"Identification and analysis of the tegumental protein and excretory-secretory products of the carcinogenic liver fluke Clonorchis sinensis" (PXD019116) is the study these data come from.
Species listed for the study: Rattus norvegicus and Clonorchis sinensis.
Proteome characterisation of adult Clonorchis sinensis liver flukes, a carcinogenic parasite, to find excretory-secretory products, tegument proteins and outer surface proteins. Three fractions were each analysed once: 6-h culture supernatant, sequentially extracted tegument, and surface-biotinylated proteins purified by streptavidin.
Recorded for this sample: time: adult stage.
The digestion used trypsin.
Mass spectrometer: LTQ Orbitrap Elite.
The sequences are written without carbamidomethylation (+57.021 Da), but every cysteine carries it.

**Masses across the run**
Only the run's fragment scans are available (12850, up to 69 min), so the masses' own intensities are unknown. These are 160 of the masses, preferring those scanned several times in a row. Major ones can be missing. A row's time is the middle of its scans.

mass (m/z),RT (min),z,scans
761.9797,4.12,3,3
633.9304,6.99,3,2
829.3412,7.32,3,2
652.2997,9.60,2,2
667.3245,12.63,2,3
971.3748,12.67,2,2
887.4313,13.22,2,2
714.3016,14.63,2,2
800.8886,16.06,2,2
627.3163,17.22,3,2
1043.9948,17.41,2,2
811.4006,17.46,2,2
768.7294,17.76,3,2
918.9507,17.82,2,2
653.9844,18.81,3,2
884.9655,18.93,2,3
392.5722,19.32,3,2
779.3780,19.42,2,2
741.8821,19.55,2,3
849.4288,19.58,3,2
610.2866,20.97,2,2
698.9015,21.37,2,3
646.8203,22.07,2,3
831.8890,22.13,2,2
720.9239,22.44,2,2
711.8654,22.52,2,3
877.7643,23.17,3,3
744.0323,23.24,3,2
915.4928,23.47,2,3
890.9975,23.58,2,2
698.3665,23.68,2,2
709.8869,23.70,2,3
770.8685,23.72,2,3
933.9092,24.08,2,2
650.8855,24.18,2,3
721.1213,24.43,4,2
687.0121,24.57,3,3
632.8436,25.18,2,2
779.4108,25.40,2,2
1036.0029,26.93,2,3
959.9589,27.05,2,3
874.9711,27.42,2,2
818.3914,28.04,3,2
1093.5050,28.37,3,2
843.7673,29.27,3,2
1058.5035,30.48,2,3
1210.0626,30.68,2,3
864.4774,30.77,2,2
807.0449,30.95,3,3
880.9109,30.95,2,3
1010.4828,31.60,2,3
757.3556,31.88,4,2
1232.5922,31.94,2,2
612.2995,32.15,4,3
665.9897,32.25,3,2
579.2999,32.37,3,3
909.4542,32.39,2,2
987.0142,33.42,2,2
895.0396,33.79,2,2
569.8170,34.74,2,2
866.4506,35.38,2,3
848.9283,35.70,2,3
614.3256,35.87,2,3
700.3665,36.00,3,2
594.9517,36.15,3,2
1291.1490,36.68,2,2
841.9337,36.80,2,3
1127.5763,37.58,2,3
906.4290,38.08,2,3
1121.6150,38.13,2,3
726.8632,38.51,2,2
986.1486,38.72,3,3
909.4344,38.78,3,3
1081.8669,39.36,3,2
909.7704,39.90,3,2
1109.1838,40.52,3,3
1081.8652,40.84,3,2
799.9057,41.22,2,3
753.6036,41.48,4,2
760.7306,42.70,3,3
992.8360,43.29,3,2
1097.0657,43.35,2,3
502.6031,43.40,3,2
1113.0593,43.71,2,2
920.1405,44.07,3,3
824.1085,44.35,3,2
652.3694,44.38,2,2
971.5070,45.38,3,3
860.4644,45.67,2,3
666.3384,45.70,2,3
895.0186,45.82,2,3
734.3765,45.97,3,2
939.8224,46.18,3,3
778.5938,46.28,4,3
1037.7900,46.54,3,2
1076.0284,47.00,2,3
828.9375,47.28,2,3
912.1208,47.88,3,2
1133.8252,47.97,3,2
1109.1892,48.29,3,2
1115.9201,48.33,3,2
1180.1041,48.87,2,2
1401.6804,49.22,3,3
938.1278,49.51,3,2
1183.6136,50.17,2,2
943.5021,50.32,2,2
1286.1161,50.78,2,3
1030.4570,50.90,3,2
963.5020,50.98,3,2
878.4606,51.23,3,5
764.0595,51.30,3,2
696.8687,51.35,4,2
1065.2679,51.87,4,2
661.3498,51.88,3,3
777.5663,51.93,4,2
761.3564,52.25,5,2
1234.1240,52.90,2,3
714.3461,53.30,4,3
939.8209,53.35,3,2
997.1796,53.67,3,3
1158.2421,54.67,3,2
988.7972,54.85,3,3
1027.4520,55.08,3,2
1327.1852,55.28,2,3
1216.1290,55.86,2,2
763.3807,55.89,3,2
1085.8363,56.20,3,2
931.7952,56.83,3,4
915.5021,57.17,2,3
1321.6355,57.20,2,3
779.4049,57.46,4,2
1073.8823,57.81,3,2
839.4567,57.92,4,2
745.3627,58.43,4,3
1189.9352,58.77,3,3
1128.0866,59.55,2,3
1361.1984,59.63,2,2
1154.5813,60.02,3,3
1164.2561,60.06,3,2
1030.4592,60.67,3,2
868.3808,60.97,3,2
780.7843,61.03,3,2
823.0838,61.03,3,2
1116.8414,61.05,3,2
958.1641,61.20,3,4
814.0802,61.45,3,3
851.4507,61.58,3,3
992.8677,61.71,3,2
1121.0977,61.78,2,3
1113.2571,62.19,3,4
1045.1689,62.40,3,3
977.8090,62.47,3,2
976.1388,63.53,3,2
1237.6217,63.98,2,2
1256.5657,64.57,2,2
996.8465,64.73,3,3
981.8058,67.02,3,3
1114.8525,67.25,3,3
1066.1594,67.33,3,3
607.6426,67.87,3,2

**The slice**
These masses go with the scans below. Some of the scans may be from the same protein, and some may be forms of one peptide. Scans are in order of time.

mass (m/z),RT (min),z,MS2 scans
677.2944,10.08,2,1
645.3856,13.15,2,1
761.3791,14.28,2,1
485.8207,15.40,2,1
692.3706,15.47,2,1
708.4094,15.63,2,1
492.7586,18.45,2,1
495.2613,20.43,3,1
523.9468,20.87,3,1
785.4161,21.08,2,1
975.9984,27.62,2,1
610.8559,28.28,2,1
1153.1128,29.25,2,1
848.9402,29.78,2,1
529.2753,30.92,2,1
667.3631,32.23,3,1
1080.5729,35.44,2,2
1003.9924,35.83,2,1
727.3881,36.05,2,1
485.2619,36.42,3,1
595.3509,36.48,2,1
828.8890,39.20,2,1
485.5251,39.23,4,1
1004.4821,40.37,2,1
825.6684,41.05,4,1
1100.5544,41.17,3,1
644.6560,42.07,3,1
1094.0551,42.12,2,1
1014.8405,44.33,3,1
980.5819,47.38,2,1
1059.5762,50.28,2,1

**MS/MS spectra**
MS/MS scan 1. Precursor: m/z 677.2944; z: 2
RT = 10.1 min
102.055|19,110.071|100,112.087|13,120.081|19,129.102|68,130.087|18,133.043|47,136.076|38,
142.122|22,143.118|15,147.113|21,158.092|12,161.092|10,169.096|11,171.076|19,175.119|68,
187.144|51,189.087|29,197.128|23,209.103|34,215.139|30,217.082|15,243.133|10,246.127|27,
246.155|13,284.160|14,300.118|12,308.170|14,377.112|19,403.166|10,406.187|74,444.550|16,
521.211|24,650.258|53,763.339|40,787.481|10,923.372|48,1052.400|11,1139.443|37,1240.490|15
Candidate peptides: {"ITSECIEDCAR": "99%"}
Source protein: adenosine deaminase (CSKR_202282, A0A3R7H831)
Peaks accounted for:
- Imm-E, 102.06
- Imm-R-NH3, 112.09
- Imm-C(cam), 133.04
- y1-NH3, 158.09
- int TS-CO, 161.09
- int TS-H2O, 171.08
- y1, 175.12
- a2, 187.14
- int TS, 189.09
- b2-H2O, 197.13
- b2, 215.14
- int SE, 217.08
- int IE, 243.13
- y2, 246.16
- b3-H2O, 284.16
- int SEC, 377.11
- int ECI, 403.17
- y3, 406.19
- y4, 521.21
- y5, 650.26
- y6, 763.34
- y7, 923.37
- y9, 1139.44
- y10, 1240.49

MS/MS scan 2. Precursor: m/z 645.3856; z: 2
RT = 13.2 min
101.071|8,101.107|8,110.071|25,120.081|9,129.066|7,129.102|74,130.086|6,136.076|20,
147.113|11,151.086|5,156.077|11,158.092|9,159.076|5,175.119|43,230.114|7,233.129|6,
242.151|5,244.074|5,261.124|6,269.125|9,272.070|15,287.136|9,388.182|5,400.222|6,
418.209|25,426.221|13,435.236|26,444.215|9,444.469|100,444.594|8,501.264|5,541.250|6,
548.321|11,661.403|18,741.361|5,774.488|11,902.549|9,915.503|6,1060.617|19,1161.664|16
Candidate peptides: {"KTGTQIIIPYR": "99%"}
Source protein: NADH dehydrogenase [ubiquinone] 1 alpha subcomplex subunit 9, mitochondrial (CLF_106805, H2KRP2)
Peaks accounted for:
- Imm-Q, 101.07
- a1, 101.11
- Imm-Y, 136.08
- y1-NH3, 158.09
- y1, 175.12
- int GTQ-H2O, 269.13
- int GTQ, 287.14
- int TGTQ, 388.18
- int GTQI, 400.22
- y3-NH3, 418.21
- y3, 435.24
- y4, 548.32
- y5, 661.40
- y6, 774.49
- y7, 902.55
- y9, 1060.62
- y10, 1161.66

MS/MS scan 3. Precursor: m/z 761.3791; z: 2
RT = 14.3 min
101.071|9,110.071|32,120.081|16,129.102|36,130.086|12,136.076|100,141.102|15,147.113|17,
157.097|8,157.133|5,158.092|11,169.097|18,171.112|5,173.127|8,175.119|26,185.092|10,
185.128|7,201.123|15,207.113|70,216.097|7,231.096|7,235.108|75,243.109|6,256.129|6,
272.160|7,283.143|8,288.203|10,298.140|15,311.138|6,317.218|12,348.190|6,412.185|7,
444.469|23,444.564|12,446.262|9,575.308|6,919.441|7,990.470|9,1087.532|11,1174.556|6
Candidate peptides: {"YALSPAENTEEGLK": "99%"}
Source protein: Deltamethrin resistance protein prag01 domain-containing protein (CSKR_201396, A0A8T1MQ74)
Peaks accounted for:
- y1-H2O, 129.10
- y1-NH3, 130.09
- Imm-Y, 136.08
- int PA-CO, 141.10
- y1, 147.11
- int SP-CO, 157.10
- int AL-CO, 157.13
- int PA, 169.10
- int GL, 171.11
- int LS-CO, 173.13
- int SP, 185.09
- int AL, 185.13
- int LS, 201.12
- a2, 207.11
- int NT, 216.10
- int TE, 231.10
- b2, 235.11
- int SPA, 256.13
- int ALS, 272.16
- int PAE, 298.14
- y3, 317.22
- b3, 348.19
- int PAEN, 412.19
- y4, 446.26
- y5, 575.31
- y8, 919.44
- y9, 990.47
- y10, 1087.53
- y11, 1174.56

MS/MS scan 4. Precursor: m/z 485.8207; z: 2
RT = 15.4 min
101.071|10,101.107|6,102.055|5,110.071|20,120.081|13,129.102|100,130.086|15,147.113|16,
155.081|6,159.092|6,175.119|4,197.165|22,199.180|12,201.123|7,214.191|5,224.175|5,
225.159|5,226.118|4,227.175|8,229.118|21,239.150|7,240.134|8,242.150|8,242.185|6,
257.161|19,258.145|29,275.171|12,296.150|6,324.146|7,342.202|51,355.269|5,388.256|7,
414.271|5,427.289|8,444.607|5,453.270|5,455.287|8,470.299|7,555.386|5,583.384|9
Candidate peptides: unknown

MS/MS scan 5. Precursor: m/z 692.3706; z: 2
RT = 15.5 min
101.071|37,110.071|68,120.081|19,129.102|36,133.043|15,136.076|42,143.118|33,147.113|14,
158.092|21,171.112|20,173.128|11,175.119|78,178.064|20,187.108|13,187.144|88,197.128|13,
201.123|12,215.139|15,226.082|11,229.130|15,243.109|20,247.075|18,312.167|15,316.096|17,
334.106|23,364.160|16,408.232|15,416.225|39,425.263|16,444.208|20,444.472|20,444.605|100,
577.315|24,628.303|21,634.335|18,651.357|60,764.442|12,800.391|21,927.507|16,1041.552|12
Candidate peptides: {"GIVNSLTAPDSPGR": "90%"}
Source protein: NADH dehydrogenase [ubiquinone] 1 alpha subcomplex subunit 9, mitochondrial (CLF_106805, H2KRP2)
Peaks accounted for:
- a2, 143.12
- y1-NH3, 158.09
- b2, 171.11
- y1, 175.12
- y3-NH3, 312.17
- y4, 416.23
- y6, 628.30
- y8, 800.39

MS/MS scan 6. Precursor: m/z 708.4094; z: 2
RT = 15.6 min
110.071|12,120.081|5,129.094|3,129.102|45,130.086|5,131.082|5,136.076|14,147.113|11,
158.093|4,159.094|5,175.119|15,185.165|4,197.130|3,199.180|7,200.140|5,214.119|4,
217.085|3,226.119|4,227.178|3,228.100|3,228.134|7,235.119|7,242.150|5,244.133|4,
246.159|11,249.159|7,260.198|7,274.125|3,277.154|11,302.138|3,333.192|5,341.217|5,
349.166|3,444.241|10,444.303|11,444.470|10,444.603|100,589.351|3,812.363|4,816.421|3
Candidate peptides: {"SAKEDSVVIQVLK": "45%", "anything else": "55%"}
Source protein: Fatty acid amide hydrolase, variant 2 (CSKR_104337, A0A8T1MRE0), if the peptide is right
Peaks accounted for:
- y1-H2O, 129.10
- y1-NH3, 130.09
- a2, 131.08
- y1, 147.11
- y2, 260.20
- b8, 816.42

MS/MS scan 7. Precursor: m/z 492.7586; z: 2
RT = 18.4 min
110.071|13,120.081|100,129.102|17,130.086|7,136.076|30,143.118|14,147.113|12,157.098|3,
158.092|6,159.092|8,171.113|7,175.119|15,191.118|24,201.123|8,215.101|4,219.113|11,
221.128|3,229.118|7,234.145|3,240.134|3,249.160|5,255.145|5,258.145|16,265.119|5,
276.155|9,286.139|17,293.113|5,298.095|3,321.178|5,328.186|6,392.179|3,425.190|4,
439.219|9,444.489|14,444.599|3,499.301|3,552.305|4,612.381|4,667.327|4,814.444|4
Candidate peptides: {"FAVDLYEK": "99%"}
Source protein: Serpin B3 (CSKR_102031, A0A8T1MY14)
Peaks accounted for:
- Imm-F, 120.08
- y1-H2O, 129.10
- y1-NH3, 130.09
- Imm-Y, 136.08
- int AV-CO, 143.12
- y1, 147.11
- int AV, 171.11
- a2, 191.12
- int DL-CO, 201.12
- int VD, 215.10
- b2, 219.11
- int DL, 229.12
- y2-H2O, 258.15
- int YE-CO, 265.12
- y2, 276.16
- int AVD, 286.14
- int YE, 293.11
- int VDL, 328.19
- int DLY, 392.18
- y3, 439.22
- y4, 552.31
- y5, 667.33

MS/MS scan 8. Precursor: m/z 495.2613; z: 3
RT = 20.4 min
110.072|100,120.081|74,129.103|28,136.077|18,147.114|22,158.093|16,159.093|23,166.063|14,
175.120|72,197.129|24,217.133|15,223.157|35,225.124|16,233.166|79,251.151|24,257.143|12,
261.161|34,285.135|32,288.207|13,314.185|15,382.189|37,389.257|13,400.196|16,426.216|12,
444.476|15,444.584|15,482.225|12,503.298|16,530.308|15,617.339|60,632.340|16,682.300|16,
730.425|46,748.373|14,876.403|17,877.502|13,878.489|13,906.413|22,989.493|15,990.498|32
Candidate peptides: {"LPFHLEDENTIR": "99%"}
Source protein: NADH dehydrogenase [ubiquinone] 1 alpha subcomplex subunit 9, mitochondrial (CLF_106805, H2KRP2)
Peaks accounted for:
- Imm-H, 110.07
- Imm-F, 120.08
- y1-NH3, 158.09
- y1, 175.12
- y2, 288.21
- int PFH, 382.19
- y3, 389.26
- b8-H2O++, 482.23
- y4, 503.30
- y5, 632.34
- y7, 876.40
- y8, 989.49

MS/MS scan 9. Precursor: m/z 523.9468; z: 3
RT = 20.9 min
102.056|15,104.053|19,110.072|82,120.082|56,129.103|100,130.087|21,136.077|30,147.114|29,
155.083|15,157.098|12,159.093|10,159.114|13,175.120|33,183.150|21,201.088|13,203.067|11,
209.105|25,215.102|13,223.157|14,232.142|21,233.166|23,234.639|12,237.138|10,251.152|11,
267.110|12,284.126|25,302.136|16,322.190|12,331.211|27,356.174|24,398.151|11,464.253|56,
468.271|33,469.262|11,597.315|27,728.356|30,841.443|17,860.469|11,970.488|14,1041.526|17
Candidate peptides: {"KVDSVAELMEHVGR": "99%"}
Source protein: Fatty acid amide hydrolase, variant 2 (CSKR_104337, A0A8T1MRE0)
Peaks accounted for:
- Imm-E, 102.06
- Imm-M, 104.05
- Imm-H, 110.07
- y1, 175.12
- y2, 232.14
- y4++, 234.64
- int VDS-H2O, 284.13
- int VDS, 302.14
- y3, 331.21
- int MEH, 398.15
- y4, 468.27
- y5, 597.32
- y6, 728.36
- y7, 841.44
- y8, 970.49
- y9, 1041.53

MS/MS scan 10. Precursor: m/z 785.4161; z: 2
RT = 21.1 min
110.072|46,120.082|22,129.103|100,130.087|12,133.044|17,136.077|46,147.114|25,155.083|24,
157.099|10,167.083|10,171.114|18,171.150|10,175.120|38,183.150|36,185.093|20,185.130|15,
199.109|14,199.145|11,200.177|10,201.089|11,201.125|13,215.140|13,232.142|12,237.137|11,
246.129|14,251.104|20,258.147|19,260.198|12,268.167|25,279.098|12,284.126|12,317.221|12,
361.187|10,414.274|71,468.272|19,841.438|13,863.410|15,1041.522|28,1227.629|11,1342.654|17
Same neutral mass as scan 9, in a different charge state and at about the same time. Shared peaks include scan 9's y1, y2, y4, y7 and y9.
Candidate peptides: {"KVDSVAELMEHVGR": "99%"}
Source protein: Fatty acid amide hydrolase, variant 2 (CSKR_104337, A0A8T1MRE0)
Peaks accounted for:
- Imm-H, 110.07
- y1, 175.12
- a2, 200.18
- y2, 232.14
- int SVA, 258.15
- y4, 468.27
- y7, 841.44
- y9, 1041.52
- y11, 1227.63
- y12, 1342.65

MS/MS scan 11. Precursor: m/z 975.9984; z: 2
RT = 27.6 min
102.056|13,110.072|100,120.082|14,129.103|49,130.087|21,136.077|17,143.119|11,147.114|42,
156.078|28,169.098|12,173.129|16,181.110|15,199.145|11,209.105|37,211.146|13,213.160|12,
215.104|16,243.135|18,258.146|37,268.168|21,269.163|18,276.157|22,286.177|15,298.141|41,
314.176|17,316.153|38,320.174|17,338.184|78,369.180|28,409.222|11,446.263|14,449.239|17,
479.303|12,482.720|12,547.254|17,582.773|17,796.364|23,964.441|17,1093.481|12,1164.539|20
Candidate peptides: {"TVHAGENSPAEAVLEAVEK": "99%"}
Source protein: adenosine deaminase (CSKR_202282, A0A3R7H831)
Peaks accounted for:
- Imm-E, 102.06
- Imm-H, 110.07
- y1-H2O, 129.10
- y1-NH3, 130.09
- y1, 147.11
- int PA, 169.10
- a2, 173.13
- int HA-CO, 181.11
- int HA, 209.11
- int VL, 213.16
- int LE, 243.14
- y2-H2O, 258.15
- y2, 276.16
- int PAE, 298.14
- b3-H2O, 320.17
- b3, 338.18
- int PAEA, 369.18
- b4, 409.22
- y4, 446.26
- b11++, 547.25
- b12++, 582.77
- b8, 796.36
- b12, 1164.54

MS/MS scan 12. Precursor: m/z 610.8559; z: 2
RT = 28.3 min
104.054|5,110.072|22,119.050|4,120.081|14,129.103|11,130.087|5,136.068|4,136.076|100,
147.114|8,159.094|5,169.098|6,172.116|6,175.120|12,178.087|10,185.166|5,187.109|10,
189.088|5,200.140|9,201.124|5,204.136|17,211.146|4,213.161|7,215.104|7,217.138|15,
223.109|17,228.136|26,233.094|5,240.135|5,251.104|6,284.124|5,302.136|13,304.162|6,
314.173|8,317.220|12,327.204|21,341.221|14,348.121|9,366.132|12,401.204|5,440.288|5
Candidate peptides: {"YSDVVINLIGK": "99%"}
Source protein: NADH dehydrogenase [ubiquinone] 1 alpha subcomplex subunit 9, mitochondrial (CLF_106805, H2KRP2)
Peaks accounted for:
- y1-H2O, 129.10
- y1-NH3, 130.09
- Imm-Y, 136.08
- y1, 147.11
- int VI-CO, 185.17
- y2-NH3, 187.11
- int IN-CO, 200.14
- y2, 204.14
- int VI, 213.16
- int DV, 215.10
- a2, 223.11
- int IN, 228.14
- b2-H2O, 233.09
- b2, 251.10
- int SDV-H2O, 284.12
- int SDV, 302.14
- int DVV, 314.17
- y3, 317.22
- int VIN, 327.20
- int INL, 341.22
- b3-H2O, 348.12
- b3, 366.13
- int SDVV, 401.20
- int VINL, 440.29

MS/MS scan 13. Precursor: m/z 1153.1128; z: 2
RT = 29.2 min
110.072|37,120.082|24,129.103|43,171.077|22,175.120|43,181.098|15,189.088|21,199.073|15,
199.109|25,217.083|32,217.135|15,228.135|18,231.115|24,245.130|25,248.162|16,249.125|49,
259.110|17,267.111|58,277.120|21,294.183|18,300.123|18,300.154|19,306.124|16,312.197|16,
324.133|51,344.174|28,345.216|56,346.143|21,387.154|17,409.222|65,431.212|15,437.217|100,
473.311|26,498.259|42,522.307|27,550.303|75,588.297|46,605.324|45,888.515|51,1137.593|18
Candidate peptides: {"EFSTDTLSGAPTLADLNVKPTK": "60%", "anything else": "40%"}
Source protein: NADH dehydrogenase [ubiquinone] 1 alpha subcomplex subunit 9, mitochondrial (CLF_106805, H2KRP2), if the peptide is right
Peaks accounted for:
- Imm-F, 120.08
- y1-H2O, 129.10
- y2, 248.16
- a2, 249.13
- b2-H2O, 259.11
- b2, 277.12
- y3, 345.22
- b3-H2O, 346.14
- y4, 473.31

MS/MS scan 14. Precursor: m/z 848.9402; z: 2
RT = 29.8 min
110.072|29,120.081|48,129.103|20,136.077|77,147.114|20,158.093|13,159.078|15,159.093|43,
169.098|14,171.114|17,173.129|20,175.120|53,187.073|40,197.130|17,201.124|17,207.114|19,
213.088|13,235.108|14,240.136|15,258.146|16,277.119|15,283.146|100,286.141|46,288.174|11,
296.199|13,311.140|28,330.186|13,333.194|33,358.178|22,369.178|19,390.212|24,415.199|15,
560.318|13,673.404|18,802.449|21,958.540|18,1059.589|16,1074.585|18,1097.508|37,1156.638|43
Candidate peptides: {"YFETPTGVELSLANR": "99%"}
Source protein: Serpin B3 (CSKR_102031, A0A8T1MY14)
Peaks accounted for:
- Imm-F, 120.08
- Imm-Y, 136.08
- y1-NH3, 158.09
- int TG, 159.08
- int LS-CO, 173.13
- y1, 175.12
- int LS, 201.12
- int TGV-H2O, 240.14
- int TGV, 258.15
- int FE, 277.12
- a2, 283.15
- int GVE, 286.14
- b2, 311.14
- y5, 560.32
- y6, 673.40
- y7, 802.45
- y9, 958.54
- y10, 1059.59
- y11, 1156.64

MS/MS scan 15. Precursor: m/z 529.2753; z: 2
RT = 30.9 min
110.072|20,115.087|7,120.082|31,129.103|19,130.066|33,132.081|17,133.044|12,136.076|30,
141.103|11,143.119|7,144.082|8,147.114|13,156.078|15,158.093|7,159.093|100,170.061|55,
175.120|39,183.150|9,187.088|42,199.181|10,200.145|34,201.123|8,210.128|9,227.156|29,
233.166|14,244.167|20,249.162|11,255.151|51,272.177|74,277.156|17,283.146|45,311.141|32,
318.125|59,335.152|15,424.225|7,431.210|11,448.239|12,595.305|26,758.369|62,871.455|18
Candidate peptides: {"WIYFICR": "99%"}
Source protein: NADH dehydrogenase [ubiquinone] 1 alpha subcomplex subunit 9, mitochondrial (CLF_106805, H2KRP2)
Peaks accounted for:
- Imm-F, 120.08
- Imm-C(cam), 133.04
- Imm-Y, 136.08
- y1-NH3, 158.09
- Imm-W, 159.09
- y1, 175.12
- int IY-CO, 249.16
- a2, 272.18
- int IY, 277.16
- int YF-CO, 283.15
- int YF, 311.14
- y2-NH3, 318.13
- y2, 335.15
- int IYF, 424.23
- y3-NH3, 431.21
- y3, 448.24
- y4, 595.31
- y5, 758.37
- y6, 871.46

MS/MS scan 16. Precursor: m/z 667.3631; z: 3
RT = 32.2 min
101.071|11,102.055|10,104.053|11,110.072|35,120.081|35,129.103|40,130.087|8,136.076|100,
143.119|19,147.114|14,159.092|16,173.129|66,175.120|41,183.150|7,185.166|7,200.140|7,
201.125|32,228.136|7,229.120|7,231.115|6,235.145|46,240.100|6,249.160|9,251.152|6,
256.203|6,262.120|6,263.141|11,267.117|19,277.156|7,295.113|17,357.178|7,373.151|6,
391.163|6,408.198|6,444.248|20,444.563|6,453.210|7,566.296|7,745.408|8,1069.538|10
Candidate peptides: {"TVMYLVEQVTTYKPAEK": "60%", "anything else": "40%"}
Source protein: Mesencephalic astrocyte-derived neurotrophic factor homolog (CSKR_105117, A0A8T1MNM1), if the peptide is right
Peaks accounted for:
- Imm-Q, 101.07
- Imm-E, 102.06
- Imm-M, 104.05
- y1-H2O, 129.10
- y1-NH3, 130.09
- Imm-Y, 136.08
- y1, 147.11
- a2, 173.13
- b2, 201.13
- int VEQ, 357.18
- int MYL, 408.20
- y4, 444.25

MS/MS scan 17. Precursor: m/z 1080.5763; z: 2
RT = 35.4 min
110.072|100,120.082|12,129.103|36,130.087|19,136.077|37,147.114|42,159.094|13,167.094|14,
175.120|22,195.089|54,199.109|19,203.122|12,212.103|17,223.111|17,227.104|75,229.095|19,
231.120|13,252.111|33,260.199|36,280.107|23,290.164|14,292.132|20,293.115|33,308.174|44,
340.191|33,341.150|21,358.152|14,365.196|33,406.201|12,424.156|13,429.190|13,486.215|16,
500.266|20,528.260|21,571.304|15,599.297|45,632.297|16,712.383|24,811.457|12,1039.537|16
Candidate peptides: {"IGHGYAIVNNPEIYEMVLK": "99%"}
Source protein: adenosine deaminase (CSKR_202282, A0A3R7H831)
Peaks accounted for:
- Imm-H, 110.07
- y1-H2O, 129.10
- y1-NH3, 130.09
- Imm-Y, 136.08
- y1, 147.11
- int GH-CO, 167.09
- int GH, 195.09
- int PE-CO, 199.11
- int MV-CO, 203.12
- int NP, 212.10
- int PE, 227.10
- int NN, 229.10
- int MV, 231.12
- int GHG, 252.11
- y2, 260.20
- b3-H2O, 290.16
- int GYA, 292.13
- int YE, 293.12
- b3, 308.17
- int PEI, 340.19
- int NPE, 341.15
- int HGY, 358.15
- b4, 365.20
- int EIY, 406.20
- int YEM, 424.16
- int HGYA, 429.19
- a5, 500.27
- b5, 528.26
- a6, 571.30
- b6, 599.30
- int PEIYE, 632.30
- b7, 712.38
- b8, 811.46
- b10, 1039.54

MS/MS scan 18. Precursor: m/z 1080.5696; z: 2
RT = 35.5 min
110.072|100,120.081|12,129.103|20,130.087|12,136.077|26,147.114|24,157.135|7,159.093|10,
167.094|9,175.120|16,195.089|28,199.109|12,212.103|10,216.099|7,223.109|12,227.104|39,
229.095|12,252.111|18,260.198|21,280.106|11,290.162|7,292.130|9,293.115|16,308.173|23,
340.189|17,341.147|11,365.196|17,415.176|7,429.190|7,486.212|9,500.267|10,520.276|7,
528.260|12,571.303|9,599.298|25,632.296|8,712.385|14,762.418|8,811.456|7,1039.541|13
Same precursor as scan 17 and at about the same time. Recurring here: scan 17's b4, b5, b6, b7, b8, b10, y1 and y2.
Candidate peptides: {"IGHGYAIVNNPEIYEMVLK": "99%"}
Source protein: adenosine deaminase (CSKR_202282, A0A3R7H831)
Peaks accounted for:
- Imm-H, 110.07
- y1-H2O, 129.10
- y1-NH3, 130.09
- Imm-Y, 136.08
- y1, 147.11
- int GH-CO, 167.09
- int GH, 195.09
- int PE-CO, 199.11
- int NP, 212.10
- int PE, 227.10
- int NN, 229.10
- int GHG, 252.11
- y2, 260.20
- b3-H2O, 290.16
- int GYA, 292.13
- int YE, 293.12
- b3, 308.17
- int PEI, 340.19
- int NPE, 341.15
- b4, 365.20
- int GHGY, 415.18
- int HGYA, 429.19
- a5, 500.27
- b10++, 520.28
- b5, 528.26
- a6, 571.30
- b6, 599.30
- int PEIYE, 632.30
- b7, 712.39
- b8, 811.46
- b10, 1039.54

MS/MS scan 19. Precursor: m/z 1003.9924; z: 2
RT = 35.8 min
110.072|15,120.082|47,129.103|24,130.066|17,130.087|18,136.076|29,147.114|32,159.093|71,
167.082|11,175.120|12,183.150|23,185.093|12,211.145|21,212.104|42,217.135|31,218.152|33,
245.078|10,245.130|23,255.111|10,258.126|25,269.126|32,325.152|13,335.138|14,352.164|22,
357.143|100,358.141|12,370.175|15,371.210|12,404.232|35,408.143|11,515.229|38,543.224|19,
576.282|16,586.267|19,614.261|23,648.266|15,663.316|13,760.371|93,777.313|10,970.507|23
Candidate peptides: {"FPNGTYDEIPIPSGDWAK": "90%"}
Source protein: Deltamethrin resistance protein prag01 domain-containing protein (CSKR_201396, A0A8T1MQ74)
Peaks accounted for:
- Imm-F, 120.08
- y1-H2O, 129.10
- y1-NH3, 130.09
- Imm-Y, 136.08
- y1, 147.11
- Imm-W, 159.09
- int PS-H2O, 167.08
- int IP-CO, 183.15
- int PS, 185.09
- int IP, 211.15
- int PN, 212.10
- a2, 217.14
- y2, 218.15
- int DE, 245.08
- b2, 245.13
- int WA, 258.13
- int PNG, 269.13
- int PSGD, 357.14
- int PNGT, 370.18
- y3, 404.23
- int YDE, 408.14
- int PSGDW, 543.22
- y5, 576.28
- int PSGDWA, 614.26
- int PNGTYD, 648.27
- y6, 663.32
- y7, 760.37
- y9, 970.51

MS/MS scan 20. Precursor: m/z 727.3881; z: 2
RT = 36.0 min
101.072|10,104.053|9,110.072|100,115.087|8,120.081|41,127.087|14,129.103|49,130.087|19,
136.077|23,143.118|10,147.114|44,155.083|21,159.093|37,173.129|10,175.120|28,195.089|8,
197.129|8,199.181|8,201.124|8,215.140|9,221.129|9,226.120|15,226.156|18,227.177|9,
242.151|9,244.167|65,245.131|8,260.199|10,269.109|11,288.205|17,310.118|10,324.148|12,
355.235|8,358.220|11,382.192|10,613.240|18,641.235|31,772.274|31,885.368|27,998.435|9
Candidate peptides: {"DSDWHMLIVLPK": "99%"}
Source protein: Serpin B3 (CSKR_102031, A0A8T1MY14)
Peaks accounted for:
- Imm-M, 104.05
- Imm-H, 110.07
- y1-H2O, 129.10
- y1-NH3, 130.09
- y1, 147.11
- Imm-W, 159.09
- int LI-CO, 199.18
- y2-H2O, 226.16
- int LI, 227.18
- y2, 244.17
- int ML, 245.13
- int HM, 269.11
- int WH, 324.15
- int MLI, 358.22
- int HML, 382.19
- a5, 613.24
- b5, 641.24
- b6, 772.27
- b7, 885.37
- b8, 998.44

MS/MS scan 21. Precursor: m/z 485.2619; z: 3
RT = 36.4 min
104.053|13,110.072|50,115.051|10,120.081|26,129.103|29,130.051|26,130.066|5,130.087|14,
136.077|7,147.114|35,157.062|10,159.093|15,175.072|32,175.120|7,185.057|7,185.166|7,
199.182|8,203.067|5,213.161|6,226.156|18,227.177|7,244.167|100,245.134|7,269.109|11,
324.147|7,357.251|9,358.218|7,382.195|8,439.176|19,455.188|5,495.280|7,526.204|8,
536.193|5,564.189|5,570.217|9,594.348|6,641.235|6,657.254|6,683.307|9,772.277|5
Same neutral mass as scan 20, at another charge and at about the same time. Recurring here: scan 20's b5, b6, y1 and y2.
Candidate peptides: {"DSDWHMLIVLPK": "99%"}
Source protein: Serpin B3 (CSKR_102031, A0A8T1MY14)
Peaks accounted for:
- Imm-M, 104.05
- Imm-H, 110.07
- y1-H2O, 129.10
- y1-NH3, 130.09
- y1, 147.11
- Imm-W, 159.09
- a2, 175.07
- b2-H2O, 185.06
- int IV-CO, 185.17
- int LI-CO, 199.18
- b2, 203.07
- int IV, 213.16
- y2-H2O, 226.16
- int LI, 227.18
- y2, 244.17
- int ML, 245.13
- int HM, 269.11
- int WH, 324.15
- y3, 357.25
- int MLI, 358.22
- int HML, 382.20
- int DWH, 439.18
- int WHM, 455.19
- int HMLI, 495.28
- int SDWH, 526.20
- int DWHM, 570.22
- b5, 641.24
- b6, 772.28

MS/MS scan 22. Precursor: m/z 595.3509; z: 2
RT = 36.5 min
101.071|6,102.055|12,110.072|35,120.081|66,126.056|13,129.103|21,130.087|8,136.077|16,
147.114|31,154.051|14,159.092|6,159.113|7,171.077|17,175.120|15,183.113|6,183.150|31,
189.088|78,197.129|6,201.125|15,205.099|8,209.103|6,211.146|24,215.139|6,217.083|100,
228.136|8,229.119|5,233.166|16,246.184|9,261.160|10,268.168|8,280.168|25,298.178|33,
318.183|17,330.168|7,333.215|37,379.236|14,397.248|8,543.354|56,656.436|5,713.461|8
Candidate peptides: {"SELFGIPISVK": "99%"}
Source protein: Fatty acid amide hydrolase, variant 2 (CSKR_104337, A0A8T1MRE0)
Peaks accounted for:
- Imm-E, 102.06
- Imm-F, 120.08
- y1-H2O, 129.10
- y1-NH3, 130.09
- y1, 147.11
- int IS-H2O, 183.11
- int IP-CO, 183.15
- a2, 189.09
- int IS, 201.13
- int FG, 205.10
- int IP, 211.15
- b2, 217.08
- int LF-CO, 233.17
- y2, 246.18
- int LF, 261.16
- int GIP, 268.17
- int PIS-H2O, 280.17
- int PIS, 298.18
- int LFG, 318.18
- b3, 330.17
- y3, 333.22
- int PISV, 397.25
- y5, 543.35
- y6, 656.44
- y7, 713.46

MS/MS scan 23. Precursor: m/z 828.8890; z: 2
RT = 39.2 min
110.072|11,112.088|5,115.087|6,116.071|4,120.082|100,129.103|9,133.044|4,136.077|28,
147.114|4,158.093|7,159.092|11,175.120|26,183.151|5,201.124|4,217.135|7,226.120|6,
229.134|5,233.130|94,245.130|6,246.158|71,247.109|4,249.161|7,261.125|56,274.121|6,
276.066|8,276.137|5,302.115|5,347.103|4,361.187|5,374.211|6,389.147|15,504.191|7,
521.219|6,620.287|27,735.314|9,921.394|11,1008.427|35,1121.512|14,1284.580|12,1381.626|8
Candidate peptides: {"AGFPYISWDVCDAR": "99%"}
Source protein: Serpin B3 (CSKR_102031, A0A8T1MY14)
Peaks accounted for:
- Imm-R-NH3, 112.09
- Imm-F, 120.08
- Imm-C(cam), 133.04
- Imm-Y, 136.08
- y1-NH3, 158.09
- Imm-W, 159.09
- y1, 175.12
- int IS, 201.12
- int FP-CO, 217.14
- y2-NH3, 229.13
- int PY-CO, 233.13
- int FP, 245.13
- y2, 246.16
- int PY, 261.13
- int SW, 274.12
- int CD, 276.07
- b3, 276.14
- int WD, 302.12
- int CDA, 347.10
- y3, 361.19
- int PYI, 374.21
- int SWD, 389.15
- y4-NH3, 504.19
- y4, 521.22
- y5, 620.29
- y6, 735.31
- y7, 921.39
- y8, 1008.43
- y9, 1121.51
- y10, 1284.58
- y11, 1381.63

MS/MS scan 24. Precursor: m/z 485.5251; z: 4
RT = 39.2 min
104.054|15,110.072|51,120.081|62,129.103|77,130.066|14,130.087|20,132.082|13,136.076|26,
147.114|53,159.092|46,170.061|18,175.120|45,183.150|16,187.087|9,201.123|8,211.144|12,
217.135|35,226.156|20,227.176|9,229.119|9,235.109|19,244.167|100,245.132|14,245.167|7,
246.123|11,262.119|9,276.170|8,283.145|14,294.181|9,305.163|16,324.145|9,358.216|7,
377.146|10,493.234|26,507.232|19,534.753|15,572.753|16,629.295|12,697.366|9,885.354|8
Candidate peptides: {"LPFKDSDWHMLIVLPK": "80%", "anything else": "20%"}
Source protein: Serpin B3 (CSKR_102031, A0A8T1MY14), if the peptide is right
Peaks accounted for:
- Imm-M, 104.05
- Imm-H, 110.07
- Imm-F, 120.08
- y1-H2O, 129.10
- y1-NH3, 130.09
- y1, 147.11
- Imm-W, 159.09
- a2, 183.15
- b2, 211.14
- int PF-CO, 217.14
- y2-H2O, 226.16
- int LI, 227.18
- y2, 244.17
- int PF, 245.13
- int FK, 276.17
- int WH, 324.15
- b3, 358.22
- b10++, 629.30

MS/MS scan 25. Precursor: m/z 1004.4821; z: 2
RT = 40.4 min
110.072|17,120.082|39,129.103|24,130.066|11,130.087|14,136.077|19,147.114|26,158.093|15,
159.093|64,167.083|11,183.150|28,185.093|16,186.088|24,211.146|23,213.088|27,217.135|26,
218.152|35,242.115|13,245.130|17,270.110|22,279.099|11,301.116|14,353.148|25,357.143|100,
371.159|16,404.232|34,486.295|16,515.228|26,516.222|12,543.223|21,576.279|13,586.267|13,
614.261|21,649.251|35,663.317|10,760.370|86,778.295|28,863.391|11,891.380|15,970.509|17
Against scan 19, the neutral mass is about 0.98 Da heavier. Recurring here: scan 19's b2, y1, y2, y3, y5, y6, y7 and y9.
Candidate peptides: {"FPN(deam)GTYDEIPIPSGDWAK": "70%", "FPNGTYDEIPIPSGDWAK at M+1": "10%", "anything else": "20%"}
The extra dalton could be deamidation or an isotope peak.
Source protein: Deltamethrin resistance protein prag01 domain-containing protein (CSKR_201396, A0A8T1MQ74), if the peptide is right
Peaks accounted for, taking the likeliest candidate:
- Imm-F, 120.08
- y1-H2O, 129.10
- y1-NH3, 130.09
- Imm-Y, 136.08
- y1, 147.11
- Imm-W, 159.09
- int PS-H2O, 167.08
- int IP-CO, 183.15
- int PS, 185.09
- int IP, 211.15
- int PN(deam), 213.09
- a2, 217.14
- y2, 218.15
- int PSG, 242.12
- b2, 245.13
- int PN(deam)G, 270.11
- int YD, 279.10
- int PSGD, 357.14
- int PN(deam)GT, 371.16
- y3, 404.23
- int PSGDW, 543.22
- y5, 576.28
- int PSGDWA, 614.26
- int PN(deam)GTYD, 649.25
- y6, 663.32
- y7, 760.37
- y9, 970.51

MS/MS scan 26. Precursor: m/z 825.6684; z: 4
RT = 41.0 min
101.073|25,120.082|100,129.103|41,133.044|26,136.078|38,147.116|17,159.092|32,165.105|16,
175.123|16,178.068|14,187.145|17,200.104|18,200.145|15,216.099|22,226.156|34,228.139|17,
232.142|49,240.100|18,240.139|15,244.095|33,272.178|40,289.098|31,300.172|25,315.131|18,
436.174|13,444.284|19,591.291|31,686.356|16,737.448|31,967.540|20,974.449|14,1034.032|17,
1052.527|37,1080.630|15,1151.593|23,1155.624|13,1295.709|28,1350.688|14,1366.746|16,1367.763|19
Candidate peptides: {"EKGNSGICQFINEAEQQASQLTEHRPSIK": "90%"}
Source protein: Fatty acid amide hydrolase, variant 2 (CSKR_104337, A0A8T1MRE0)
Peaks accounted for:
- Imm-Q, 101.07
- Imm-F, 120.08
- y1-H2O, 129.10
- Imm-C(cam), 133.04
- y1, 147.12
- b2-H2O, 240.14
- int KGN, 300.17
- int NEA, 315.13
- y4, 444.28
- b7, 686.36
- y6, 737.45
- y8, 967.54
- b9, 974.45
- y9, 1080.63
- y11, 1295.71
- y12, 1366.75

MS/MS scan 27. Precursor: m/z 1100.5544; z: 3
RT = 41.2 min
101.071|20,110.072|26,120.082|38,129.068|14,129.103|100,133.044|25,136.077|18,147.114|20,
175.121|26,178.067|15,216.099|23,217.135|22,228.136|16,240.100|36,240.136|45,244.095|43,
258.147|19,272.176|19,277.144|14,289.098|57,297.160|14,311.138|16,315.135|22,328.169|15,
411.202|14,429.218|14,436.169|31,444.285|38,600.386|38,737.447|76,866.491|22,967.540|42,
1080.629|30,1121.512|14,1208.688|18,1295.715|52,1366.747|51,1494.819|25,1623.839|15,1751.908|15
The same neutral mass as scan 26, at another charge and at about the same time. Recurring here: that scan's y1, y4, y6, y8, y9, y11 and y12.
Candidate peptides: {"EKGNSGICQFINEAEQQASQLTEHRPSIK": "99%"}
Source protein: Fatty acid amide hydrolase, variant 2 (CSKR_104337, A0A8T1MRE0)
Peaks accounted for:
- Imm-Q, 101.07
- Imm-H, 110.07
- Imm-F, 120.08
- y1-H2O, 129.10
- Imm-C(cam), 133.04
- y1, 147.11
- int SQ, 216.10
- int IN, 228.14
- b2-H2O, 240.14
- int NE, 244.10
- b2, 258.15
- int CQ, 289.10
- b3-H2O, 297.16
- int NEA, 315.14
- b4-H2O, 411.20
- b4, 429.22
- int CQF, 436.17
- y4, 444.29
- y5, 600.39
- y6, 737.45
- y7, 866.49
- y8, 967.54
- y9, 1080.63
- b10, 1121.51
- y10, 1208.69
- y11, 1295.72
- y12, 1366.75
- y13, 1494.82
- y15, 1751.91

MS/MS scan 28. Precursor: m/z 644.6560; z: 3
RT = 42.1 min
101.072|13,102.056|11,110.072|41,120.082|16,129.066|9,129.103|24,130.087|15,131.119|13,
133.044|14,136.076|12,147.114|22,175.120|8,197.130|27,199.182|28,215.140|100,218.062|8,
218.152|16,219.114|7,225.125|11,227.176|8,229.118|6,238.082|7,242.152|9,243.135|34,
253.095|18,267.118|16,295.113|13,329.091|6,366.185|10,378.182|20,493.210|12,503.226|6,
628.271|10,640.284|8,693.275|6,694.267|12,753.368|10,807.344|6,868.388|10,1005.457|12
Candidate peptides: {"ELLIQCGIHDLFDCAK": "99%"}
Source protein: Serpin B3 (CSKR_102031, A0A8T1MY14)
Peaks accounted for:
- Imm-Q, 101.07
- a1, 102.06
- Imm-H, 110.07
- Imm-F, 120.08
- y1-H2O, 129.10
- y1-NH3, 130.09
- Imm-C(cam), 133.04
- y1, 147.11
- int LL-CO, 199.18
- a2, 215.14
- int CG, 218.06
- y2, 218.15
- b2-H2O, 225.13
- int LL, 227.18
- int DL, 229.12
- int IQ, 242.15
- b2, 243.14
- int HD, 253.10
- y3, 378.18
- y4, 493.21
- y8++, 503.23
- y5, 640.28
- y6, 753.37
- y7, 868.39
- y8, 1005.46

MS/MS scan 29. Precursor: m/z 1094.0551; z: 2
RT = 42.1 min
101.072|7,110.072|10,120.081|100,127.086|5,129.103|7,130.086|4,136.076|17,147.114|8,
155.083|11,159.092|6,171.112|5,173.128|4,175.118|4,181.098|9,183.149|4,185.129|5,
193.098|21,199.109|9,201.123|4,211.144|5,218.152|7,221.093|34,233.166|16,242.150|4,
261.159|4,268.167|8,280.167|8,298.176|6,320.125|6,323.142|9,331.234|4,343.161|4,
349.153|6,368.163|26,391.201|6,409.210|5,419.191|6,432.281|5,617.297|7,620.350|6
Candidate peptides: {"GYFIQPTVFGDVKDGMTIAK": "90%"}
Source protein: Aldehyde dehydrogenase, mitochondrial (Aldh2, P11884, Rattus norvegicus)
Peaks accounted for:
- Imm-Q, 101.07
- Imm-F, 120.08
- y1-H2O, 129.10
- y1-NH3, 130.09
- Imm-Y, 136.08
- y1, 147.11
- int PT-CO, 171.11
- int PT-H2O, 181.10
- int IA, 185.13
- a2, 193.10
- int PT, 199.11
- y2-NH3, 201.12
- y2, 218.15
- b2, 221.09
- int FI-CO, 233.17
- int IQ, 242.15
- int FI, 261.16
- int PTV-H2O, 280.17
- int PTV, 298.18
- int FGD, 320.13
- y3, 331.23
- b3, 368.16
- int VFGD, 419.19
- y4, 432.28
- int PTVFGD, 617.30
- y6, 620.35

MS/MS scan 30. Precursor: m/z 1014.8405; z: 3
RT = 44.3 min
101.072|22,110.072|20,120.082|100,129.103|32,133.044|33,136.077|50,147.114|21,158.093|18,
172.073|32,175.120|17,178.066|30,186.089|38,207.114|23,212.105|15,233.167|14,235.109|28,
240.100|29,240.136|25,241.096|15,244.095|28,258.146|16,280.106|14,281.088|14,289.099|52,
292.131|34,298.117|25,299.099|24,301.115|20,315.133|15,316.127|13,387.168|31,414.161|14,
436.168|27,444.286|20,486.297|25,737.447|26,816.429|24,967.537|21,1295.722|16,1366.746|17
Relative to scan 27, the neutral mass is about 257.14 Da lighter. Recurring here: scan 27's y1, y4, y6, y8, y11 and y12. Moved by the same mass: scan 27's b4 to 172.07 (b2 here).
Candidate peptides: {"GNSGICQFINEAEQQASQLTEHRPSIK": "90%"}
Source protein: Fatty acid amide hydrolase, variant 2 (CSKR_104337, A0A8T1MRE0)
Peaks accounted for:
- Imm-Q, 101.07
- Imm-H, 110.07
- Imm-F, 120.08
- y1-H2O, 129.10
- Imm-C(cam), 133.04
- y1, 147.11
- b2, 172.07
- int SGI-H2O, 240.14
- b3-H2O, 241.10
- int SGI, 258.15
- b4-H2O, 298.12
- b4-NH3, 299.10
- int NEA, 315.13
- b4, 316.13
- int CQF, 436.17
- y4, 444.29
- y6, 737.45
- y8, 967.54
- y11, 1295.72
- y12, 1366.75

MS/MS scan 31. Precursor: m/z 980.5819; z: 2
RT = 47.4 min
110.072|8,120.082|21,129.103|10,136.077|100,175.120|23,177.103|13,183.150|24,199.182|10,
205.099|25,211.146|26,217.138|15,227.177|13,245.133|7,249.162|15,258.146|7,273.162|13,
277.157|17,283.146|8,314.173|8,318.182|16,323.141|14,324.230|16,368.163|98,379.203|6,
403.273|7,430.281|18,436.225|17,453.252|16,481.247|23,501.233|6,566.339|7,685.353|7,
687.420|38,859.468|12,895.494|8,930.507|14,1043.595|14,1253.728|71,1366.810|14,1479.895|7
Candidate peptides: {"GFYLLLPILAGDKEAIAR": "99%"}
Source protein: adenosine deaminase (CSKR_202282, A0A3R7H831)
Peaks accounted for:
- Imm-F, 120.08
- Imm-Y, 136.08
- y1, 175.12
- a2, 177.10
- int LP-CO, 183.15
- int LL-CO, 199.18
- b2, 205.10
- int LP, 211.15
- int LL, 227.18
- int YL-CO, 249.16
- int KE, 258.15
- int YL, 277.16
- int EAI, 314.17
- int LLP, 324.23
- b3, 368.16
- y4, 430.28
- a4, 453.25
- b4, 481.25
- y6, 687.42
- y8, 859.47
- y9, 930.51
- y10, 1043.60
- y12, 1253.73
- y13, 1366.81
- y14, 1479.90

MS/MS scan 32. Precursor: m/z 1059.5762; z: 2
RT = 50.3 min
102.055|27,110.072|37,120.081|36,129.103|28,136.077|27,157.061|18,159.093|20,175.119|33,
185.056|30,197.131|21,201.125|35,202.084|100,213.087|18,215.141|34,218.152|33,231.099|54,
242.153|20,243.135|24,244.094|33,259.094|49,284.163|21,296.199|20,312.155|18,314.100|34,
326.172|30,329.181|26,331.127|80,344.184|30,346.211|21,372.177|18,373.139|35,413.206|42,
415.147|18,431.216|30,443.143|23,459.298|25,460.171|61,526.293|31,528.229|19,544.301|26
Candidate peptides: {"SNEELLSLTELSLTELQAK": "90%"}
Source protein: Fatty acid amide hydrolase, variant 2 (CSKR_104337, A0A8T1MRE0)
Peaks accounted for:
- Imm-E, 102.06
- y1-H2O, 129.10
- b2-NH3, 185.06
- y2-NH3, 201.13
- b2, 202.08
- y2, 218.15
- b3-NH3, 314.10
- int LTE-H2O, 326.17
- y3-NH3, 329.18
- b3, 331.13
- int LTE, 344.18
- y3, 346.21
- int EEL, 372.18
- int NEE, 373.14
- int SLTE, 431.22
- b4-NH3, 443.14
- y4, 459.30
- b4, 460.17

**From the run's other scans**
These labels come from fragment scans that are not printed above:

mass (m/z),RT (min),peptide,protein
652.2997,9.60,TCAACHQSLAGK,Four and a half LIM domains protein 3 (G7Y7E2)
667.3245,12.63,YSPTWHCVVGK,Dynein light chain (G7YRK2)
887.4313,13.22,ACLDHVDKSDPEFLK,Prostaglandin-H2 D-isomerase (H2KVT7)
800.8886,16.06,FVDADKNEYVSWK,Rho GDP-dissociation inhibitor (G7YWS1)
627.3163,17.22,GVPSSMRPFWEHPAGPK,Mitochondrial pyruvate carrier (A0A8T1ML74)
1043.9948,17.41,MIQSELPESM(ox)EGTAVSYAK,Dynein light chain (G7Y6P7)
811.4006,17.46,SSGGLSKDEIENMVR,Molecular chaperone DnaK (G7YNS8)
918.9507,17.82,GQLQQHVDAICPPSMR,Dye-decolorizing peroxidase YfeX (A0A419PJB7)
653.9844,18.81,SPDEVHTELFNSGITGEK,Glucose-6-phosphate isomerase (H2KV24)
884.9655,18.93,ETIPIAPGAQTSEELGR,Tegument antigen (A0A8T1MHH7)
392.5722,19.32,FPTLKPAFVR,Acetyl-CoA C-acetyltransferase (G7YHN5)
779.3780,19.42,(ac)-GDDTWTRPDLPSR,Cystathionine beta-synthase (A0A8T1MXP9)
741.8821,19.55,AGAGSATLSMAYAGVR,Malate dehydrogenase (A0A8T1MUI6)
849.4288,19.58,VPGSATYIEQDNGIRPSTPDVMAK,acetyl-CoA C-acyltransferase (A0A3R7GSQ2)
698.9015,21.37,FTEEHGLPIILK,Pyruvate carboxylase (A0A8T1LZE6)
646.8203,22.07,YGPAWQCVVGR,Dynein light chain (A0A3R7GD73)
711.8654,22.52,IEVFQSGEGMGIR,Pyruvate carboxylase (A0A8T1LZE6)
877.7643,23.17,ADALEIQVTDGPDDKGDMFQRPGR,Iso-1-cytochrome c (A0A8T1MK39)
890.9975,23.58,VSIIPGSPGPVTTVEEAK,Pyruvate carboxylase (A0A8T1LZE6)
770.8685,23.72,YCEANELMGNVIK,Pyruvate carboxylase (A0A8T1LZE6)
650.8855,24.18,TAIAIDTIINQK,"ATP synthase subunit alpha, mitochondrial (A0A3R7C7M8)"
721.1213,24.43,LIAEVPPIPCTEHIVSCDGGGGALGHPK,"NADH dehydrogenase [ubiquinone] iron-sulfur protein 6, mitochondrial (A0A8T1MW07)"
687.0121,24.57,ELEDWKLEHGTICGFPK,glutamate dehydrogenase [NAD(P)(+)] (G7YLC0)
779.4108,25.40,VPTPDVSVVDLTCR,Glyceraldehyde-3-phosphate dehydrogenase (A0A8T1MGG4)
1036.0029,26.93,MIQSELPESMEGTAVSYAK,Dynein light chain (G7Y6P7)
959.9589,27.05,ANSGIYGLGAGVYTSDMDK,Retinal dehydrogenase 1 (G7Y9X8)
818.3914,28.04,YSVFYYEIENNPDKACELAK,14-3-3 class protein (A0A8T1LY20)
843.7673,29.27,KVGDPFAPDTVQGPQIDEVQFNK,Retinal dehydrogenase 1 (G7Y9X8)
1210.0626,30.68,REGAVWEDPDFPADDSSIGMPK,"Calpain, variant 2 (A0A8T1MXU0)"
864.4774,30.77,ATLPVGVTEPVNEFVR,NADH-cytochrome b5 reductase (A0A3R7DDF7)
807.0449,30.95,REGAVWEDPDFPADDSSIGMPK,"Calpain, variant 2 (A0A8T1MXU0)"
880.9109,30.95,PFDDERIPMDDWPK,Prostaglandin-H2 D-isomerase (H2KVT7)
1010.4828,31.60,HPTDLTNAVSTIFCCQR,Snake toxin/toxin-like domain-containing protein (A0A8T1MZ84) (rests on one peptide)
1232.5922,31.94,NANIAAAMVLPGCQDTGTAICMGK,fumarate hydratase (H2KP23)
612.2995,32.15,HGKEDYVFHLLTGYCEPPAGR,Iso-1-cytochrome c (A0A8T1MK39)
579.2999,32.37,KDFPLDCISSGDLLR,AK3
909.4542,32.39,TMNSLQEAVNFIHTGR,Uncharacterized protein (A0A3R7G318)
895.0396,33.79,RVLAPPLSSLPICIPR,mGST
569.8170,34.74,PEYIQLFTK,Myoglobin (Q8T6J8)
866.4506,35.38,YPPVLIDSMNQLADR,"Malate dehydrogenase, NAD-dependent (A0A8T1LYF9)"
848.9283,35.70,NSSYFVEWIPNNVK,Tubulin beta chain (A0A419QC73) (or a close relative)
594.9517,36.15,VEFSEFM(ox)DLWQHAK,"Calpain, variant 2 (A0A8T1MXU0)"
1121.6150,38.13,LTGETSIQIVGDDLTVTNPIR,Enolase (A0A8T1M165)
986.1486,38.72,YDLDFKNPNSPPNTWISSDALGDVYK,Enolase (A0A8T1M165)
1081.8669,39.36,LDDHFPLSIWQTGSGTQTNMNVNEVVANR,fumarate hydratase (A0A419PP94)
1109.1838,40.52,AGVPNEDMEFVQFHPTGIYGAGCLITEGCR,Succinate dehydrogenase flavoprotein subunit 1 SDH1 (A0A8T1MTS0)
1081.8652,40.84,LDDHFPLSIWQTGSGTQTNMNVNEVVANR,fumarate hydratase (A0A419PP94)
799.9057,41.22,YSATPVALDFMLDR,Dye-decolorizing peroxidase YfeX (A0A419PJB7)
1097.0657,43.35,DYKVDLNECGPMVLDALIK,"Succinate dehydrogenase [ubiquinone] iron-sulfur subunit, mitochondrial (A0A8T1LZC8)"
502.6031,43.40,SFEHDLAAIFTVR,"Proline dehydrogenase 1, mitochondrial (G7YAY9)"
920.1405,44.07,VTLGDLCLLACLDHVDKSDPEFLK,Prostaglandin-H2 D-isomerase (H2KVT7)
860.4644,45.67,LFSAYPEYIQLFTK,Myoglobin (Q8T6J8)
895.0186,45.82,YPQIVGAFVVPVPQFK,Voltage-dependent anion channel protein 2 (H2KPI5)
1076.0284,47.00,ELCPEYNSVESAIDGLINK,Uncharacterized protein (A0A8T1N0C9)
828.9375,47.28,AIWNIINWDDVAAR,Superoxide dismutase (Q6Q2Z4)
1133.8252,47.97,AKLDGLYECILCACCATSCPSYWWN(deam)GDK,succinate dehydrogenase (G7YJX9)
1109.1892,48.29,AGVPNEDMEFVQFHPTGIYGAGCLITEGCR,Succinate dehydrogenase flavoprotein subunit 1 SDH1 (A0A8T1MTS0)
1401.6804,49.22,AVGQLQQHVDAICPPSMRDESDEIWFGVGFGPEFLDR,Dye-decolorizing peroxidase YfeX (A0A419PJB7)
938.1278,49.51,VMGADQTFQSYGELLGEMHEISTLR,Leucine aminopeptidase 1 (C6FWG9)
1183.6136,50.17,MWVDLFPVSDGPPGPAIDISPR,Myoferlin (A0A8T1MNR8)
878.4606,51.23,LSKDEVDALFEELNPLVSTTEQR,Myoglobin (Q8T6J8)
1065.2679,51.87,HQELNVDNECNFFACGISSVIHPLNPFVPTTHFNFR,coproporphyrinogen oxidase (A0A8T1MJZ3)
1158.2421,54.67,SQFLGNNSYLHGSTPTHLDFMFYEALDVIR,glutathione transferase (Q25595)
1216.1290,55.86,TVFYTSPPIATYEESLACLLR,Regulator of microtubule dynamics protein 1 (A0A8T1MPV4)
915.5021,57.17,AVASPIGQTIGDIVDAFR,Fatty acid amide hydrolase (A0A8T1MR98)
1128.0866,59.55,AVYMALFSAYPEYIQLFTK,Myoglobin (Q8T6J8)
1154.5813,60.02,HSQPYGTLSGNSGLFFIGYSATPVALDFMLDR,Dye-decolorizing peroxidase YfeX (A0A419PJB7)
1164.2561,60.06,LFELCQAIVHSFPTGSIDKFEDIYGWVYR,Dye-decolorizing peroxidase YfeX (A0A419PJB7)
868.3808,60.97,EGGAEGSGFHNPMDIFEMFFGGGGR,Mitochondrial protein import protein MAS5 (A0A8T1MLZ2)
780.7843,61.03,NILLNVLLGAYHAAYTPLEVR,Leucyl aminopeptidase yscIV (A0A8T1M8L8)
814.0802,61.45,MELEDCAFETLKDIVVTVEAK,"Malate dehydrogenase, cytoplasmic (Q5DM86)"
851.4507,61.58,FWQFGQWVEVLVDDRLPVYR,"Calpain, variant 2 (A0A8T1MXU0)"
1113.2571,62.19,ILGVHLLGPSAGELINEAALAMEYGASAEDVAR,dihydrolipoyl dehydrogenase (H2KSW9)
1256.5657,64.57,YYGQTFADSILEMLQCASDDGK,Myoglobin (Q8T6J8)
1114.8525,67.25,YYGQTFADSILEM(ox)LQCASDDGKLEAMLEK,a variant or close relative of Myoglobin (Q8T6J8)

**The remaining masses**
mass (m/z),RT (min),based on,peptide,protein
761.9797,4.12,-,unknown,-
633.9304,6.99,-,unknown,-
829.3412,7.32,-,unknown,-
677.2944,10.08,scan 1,ITSECIEDCAR,adenosine deaminase (A0A3R7H831)
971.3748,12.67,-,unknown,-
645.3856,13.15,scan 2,KTGTQIIIPYR,"NADH dehydrogenase [ubiquinone] 1 alpha subcomplex subunit 9, mitochondrial (H2KRP2)"
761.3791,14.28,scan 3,YALSPAENTEEGLK,Deltamethrin resistance protein prag01 domain-containing protein (A0A8T1MQ74)
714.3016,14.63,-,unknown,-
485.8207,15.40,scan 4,unknown,-
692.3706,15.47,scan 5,GIVNSLTAPDSPGR,"NADH dehydrogenase [ubiquinone] 1 alpha subcomplex subunit 9, mitochondrial (H2KRP2)"
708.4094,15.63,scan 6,SAKEDSVVIQVLK (only a guess),"Fatty acid amide hydrolase, variant 2 (A0A8T1MRE0), if the peptide is right"
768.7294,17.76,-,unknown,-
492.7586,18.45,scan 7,FAVDLYEK,Serpin B3 (A0A8T1MY14)
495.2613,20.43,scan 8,LPFHLEDENTIR,"NADH dehydrogenase [ubiquinone] 1 alpha subcomplex subunit 9, mitochondrial (H2KRP2)"
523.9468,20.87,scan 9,KVDSVAELMEHVGR,"Fatty acid amide hydrolase, variant 2 (A0A8T1MRE0)"
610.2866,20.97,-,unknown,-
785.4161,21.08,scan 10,KVDSVAELMEHVGR,"Fatty acid amide hydrolase, variant 2 (A0A8T1MRE0)"
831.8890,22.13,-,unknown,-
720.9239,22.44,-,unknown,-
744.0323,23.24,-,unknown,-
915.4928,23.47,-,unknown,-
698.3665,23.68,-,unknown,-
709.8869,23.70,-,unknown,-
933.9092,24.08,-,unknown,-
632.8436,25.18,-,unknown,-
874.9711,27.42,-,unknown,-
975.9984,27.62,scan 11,TVHAGENSPAEAVLEAVEK,adenosine deaminase (A0A3R7H831)
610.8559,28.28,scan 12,YSDVVINLIGK,"NADH dehydrogenase [ubiquinone] 1 alpha subcomplex subunit 9, mitochondrial (H2KRP2)"
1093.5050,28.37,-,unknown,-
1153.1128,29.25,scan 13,EFSTDTLSGAPTLADLNVKPTK (uncertain),"NADH dehydrogenase [ubiquinone] 1 alpha subcomplex subunit 9, mitochondrial (H2KRP2), if the peptide is right"
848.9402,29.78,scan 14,YFETPTGVELSLANR,Serpin B3 (A0A8T1MY14)
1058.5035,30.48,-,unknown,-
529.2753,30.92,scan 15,WIYFICR,"NADH dehydrogenase [ubiquinone] 1 alpha subcomplex subunit 9, mitochondrial (H2KRP2)"
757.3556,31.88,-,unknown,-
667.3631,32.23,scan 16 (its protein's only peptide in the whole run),TVMYLVEQVTTYKPAEK (uncertain),"Mesencephalic astrocyte-derived neurotrophic factor homolog (A0A8T1MNM1), if the peptide is right (rests on one peptide)"
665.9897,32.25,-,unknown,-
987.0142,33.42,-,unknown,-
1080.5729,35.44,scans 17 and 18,IGHGYAIVNNPEIYEMVLK,adenosine deaminase (A0A3R7H831)
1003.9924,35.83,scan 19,FPNGTYDEIPIPSGDWAK,Deltamethrin resistance protein prag01 domain-containing protein (A0A8T1MQ74)
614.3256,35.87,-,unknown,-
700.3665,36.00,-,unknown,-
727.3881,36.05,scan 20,DSDWHMLIVLPK,Serpin B3 (A0A8T1MY14)
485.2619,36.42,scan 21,DSDWHMLIVLPK,Serpin B3 (A0A8T1MY14)
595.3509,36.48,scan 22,SELFGIPISVK,"Fatty acid amide hydrolase, variant 2 (A0A8T1MRE0)"
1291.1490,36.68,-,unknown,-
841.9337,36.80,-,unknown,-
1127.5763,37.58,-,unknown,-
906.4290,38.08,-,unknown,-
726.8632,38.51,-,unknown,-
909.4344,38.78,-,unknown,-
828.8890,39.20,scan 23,AGFPYISWDVCDAR,Serpin B3 (A0A8T1MY14)
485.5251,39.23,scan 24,LPFKDSDWHMLIVLPK (uncertain),"Serpin B3 (A0A8T1MY14), if the peptide is right"
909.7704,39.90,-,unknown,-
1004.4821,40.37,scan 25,FPN(deam)GTYDEIPIPSGDWAK (uncertain),"Deltamethrin resistance protein prag01 domain-containing protein (A0A8T1MQ74), if the peptide is right"
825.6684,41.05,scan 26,EKGNSGICQFINEAEQQASQLTEHRPSIK,"Fatty acid amide hydrolase, variant 2 (A0A8T1MRE0)"
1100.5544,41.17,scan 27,EKGNSGICQFINEAEQQASQLTEHRPSIK,"Fatty acid amide hydrolase, variant 2 (A0A8T1MRE0)"
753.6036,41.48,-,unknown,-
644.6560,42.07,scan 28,ELLIQCGIHDLFDCAK,Serpin B3 (A0A8T1MY14)
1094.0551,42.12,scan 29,GYFIQPTVFGDVKDGMTIAK,Aldh2
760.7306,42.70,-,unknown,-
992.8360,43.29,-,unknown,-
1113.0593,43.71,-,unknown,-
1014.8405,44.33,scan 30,GNSGICQFINEAEQQASQLTEHRPSIK,"Fatty acid amide hydrolase, variant 2 (A0A8T1MRE0)"
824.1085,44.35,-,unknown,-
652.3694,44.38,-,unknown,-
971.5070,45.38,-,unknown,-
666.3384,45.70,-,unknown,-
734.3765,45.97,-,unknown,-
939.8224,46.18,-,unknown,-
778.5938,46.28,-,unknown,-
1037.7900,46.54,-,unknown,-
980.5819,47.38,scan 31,GFYLLLPILAGDKEAIAR,adenosine deaminase (A0A3R7H831)
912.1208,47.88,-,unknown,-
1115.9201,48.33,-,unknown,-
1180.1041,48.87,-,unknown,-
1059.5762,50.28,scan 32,SNEELLSLTELSLTELQAK,"Fatty acid amide hydrolase, variant 2 (A0A8T1MRE0)"
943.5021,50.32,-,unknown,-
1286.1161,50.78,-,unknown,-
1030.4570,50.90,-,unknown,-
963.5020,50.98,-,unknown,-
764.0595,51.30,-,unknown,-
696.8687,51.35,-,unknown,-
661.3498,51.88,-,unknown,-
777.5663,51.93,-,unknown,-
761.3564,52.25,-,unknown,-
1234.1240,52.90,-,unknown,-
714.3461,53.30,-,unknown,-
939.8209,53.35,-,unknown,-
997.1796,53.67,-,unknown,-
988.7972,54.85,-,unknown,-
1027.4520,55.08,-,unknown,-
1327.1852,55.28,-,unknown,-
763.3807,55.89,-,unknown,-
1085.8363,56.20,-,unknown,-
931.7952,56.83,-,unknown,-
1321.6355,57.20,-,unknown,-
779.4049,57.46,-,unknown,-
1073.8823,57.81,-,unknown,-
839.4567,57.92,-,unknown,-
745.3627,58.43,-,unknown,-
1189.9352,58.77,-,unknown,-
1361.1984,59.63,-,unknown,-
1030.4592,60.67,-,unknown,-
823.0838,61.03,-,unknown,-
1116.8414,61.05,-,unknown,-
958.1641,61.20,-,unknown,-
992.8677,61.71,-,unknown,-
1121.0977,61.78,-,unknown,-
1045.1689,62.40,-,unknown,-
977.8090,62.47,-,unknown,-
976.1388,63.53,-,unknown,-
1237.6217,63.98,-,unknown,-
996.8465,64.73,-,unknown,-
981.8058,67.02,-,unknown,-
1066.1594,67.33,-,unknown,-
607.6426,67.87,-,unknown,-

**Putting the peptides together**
- Scans 1, 11, 17, 18 and 31: 4 peptides of adenosine deaminase (CSKR_202282, A0A3R7H831). These scans cover residues 62-90, 200-218 and 224-242 of its 340 residues.
- Scans 2, 5, 8, 12 and 15: 5 peptides of NADH dehydrogenase [ubiquinone] 1 alpha subcomplex subunit 9, mitochondrial (CLF_106805, H2KRP2). These scans cover residues 76-86, 107-118, 123-133, 261-274 and 292-298 of its 395 residues. Scan 13 may belong here too.
- Scans 3 and 19: 2 peptides of Deltamethrin resistance protein prag01 domain-containing protein (CSKR_201396, A0A8T1MQ74). These scans cover residues 35-52 and 88-101 of its 116 residues. Scan 25 may belong here too.
- Scans 7, 14, 20, 21, 23 and 28: 5 peptides of Serpin B3 (CSKR_102031, A0A8T1MY14). These scans cover residues 14-21, 85-99, 210-223, 231-242 and 292-307 of its 387 residues. Scan 24 may belong here too.
- Scans 9, 10, 22, 26, 27, 30 and 32: 5 peptides of Fatty acid amide hydrolase, variant 2 (CSKR_104337, A0A8T1MRE0). These scans cover residues 41-59, 83-122 and 423-436 of its 565 residues. Scan 6 may belong here too.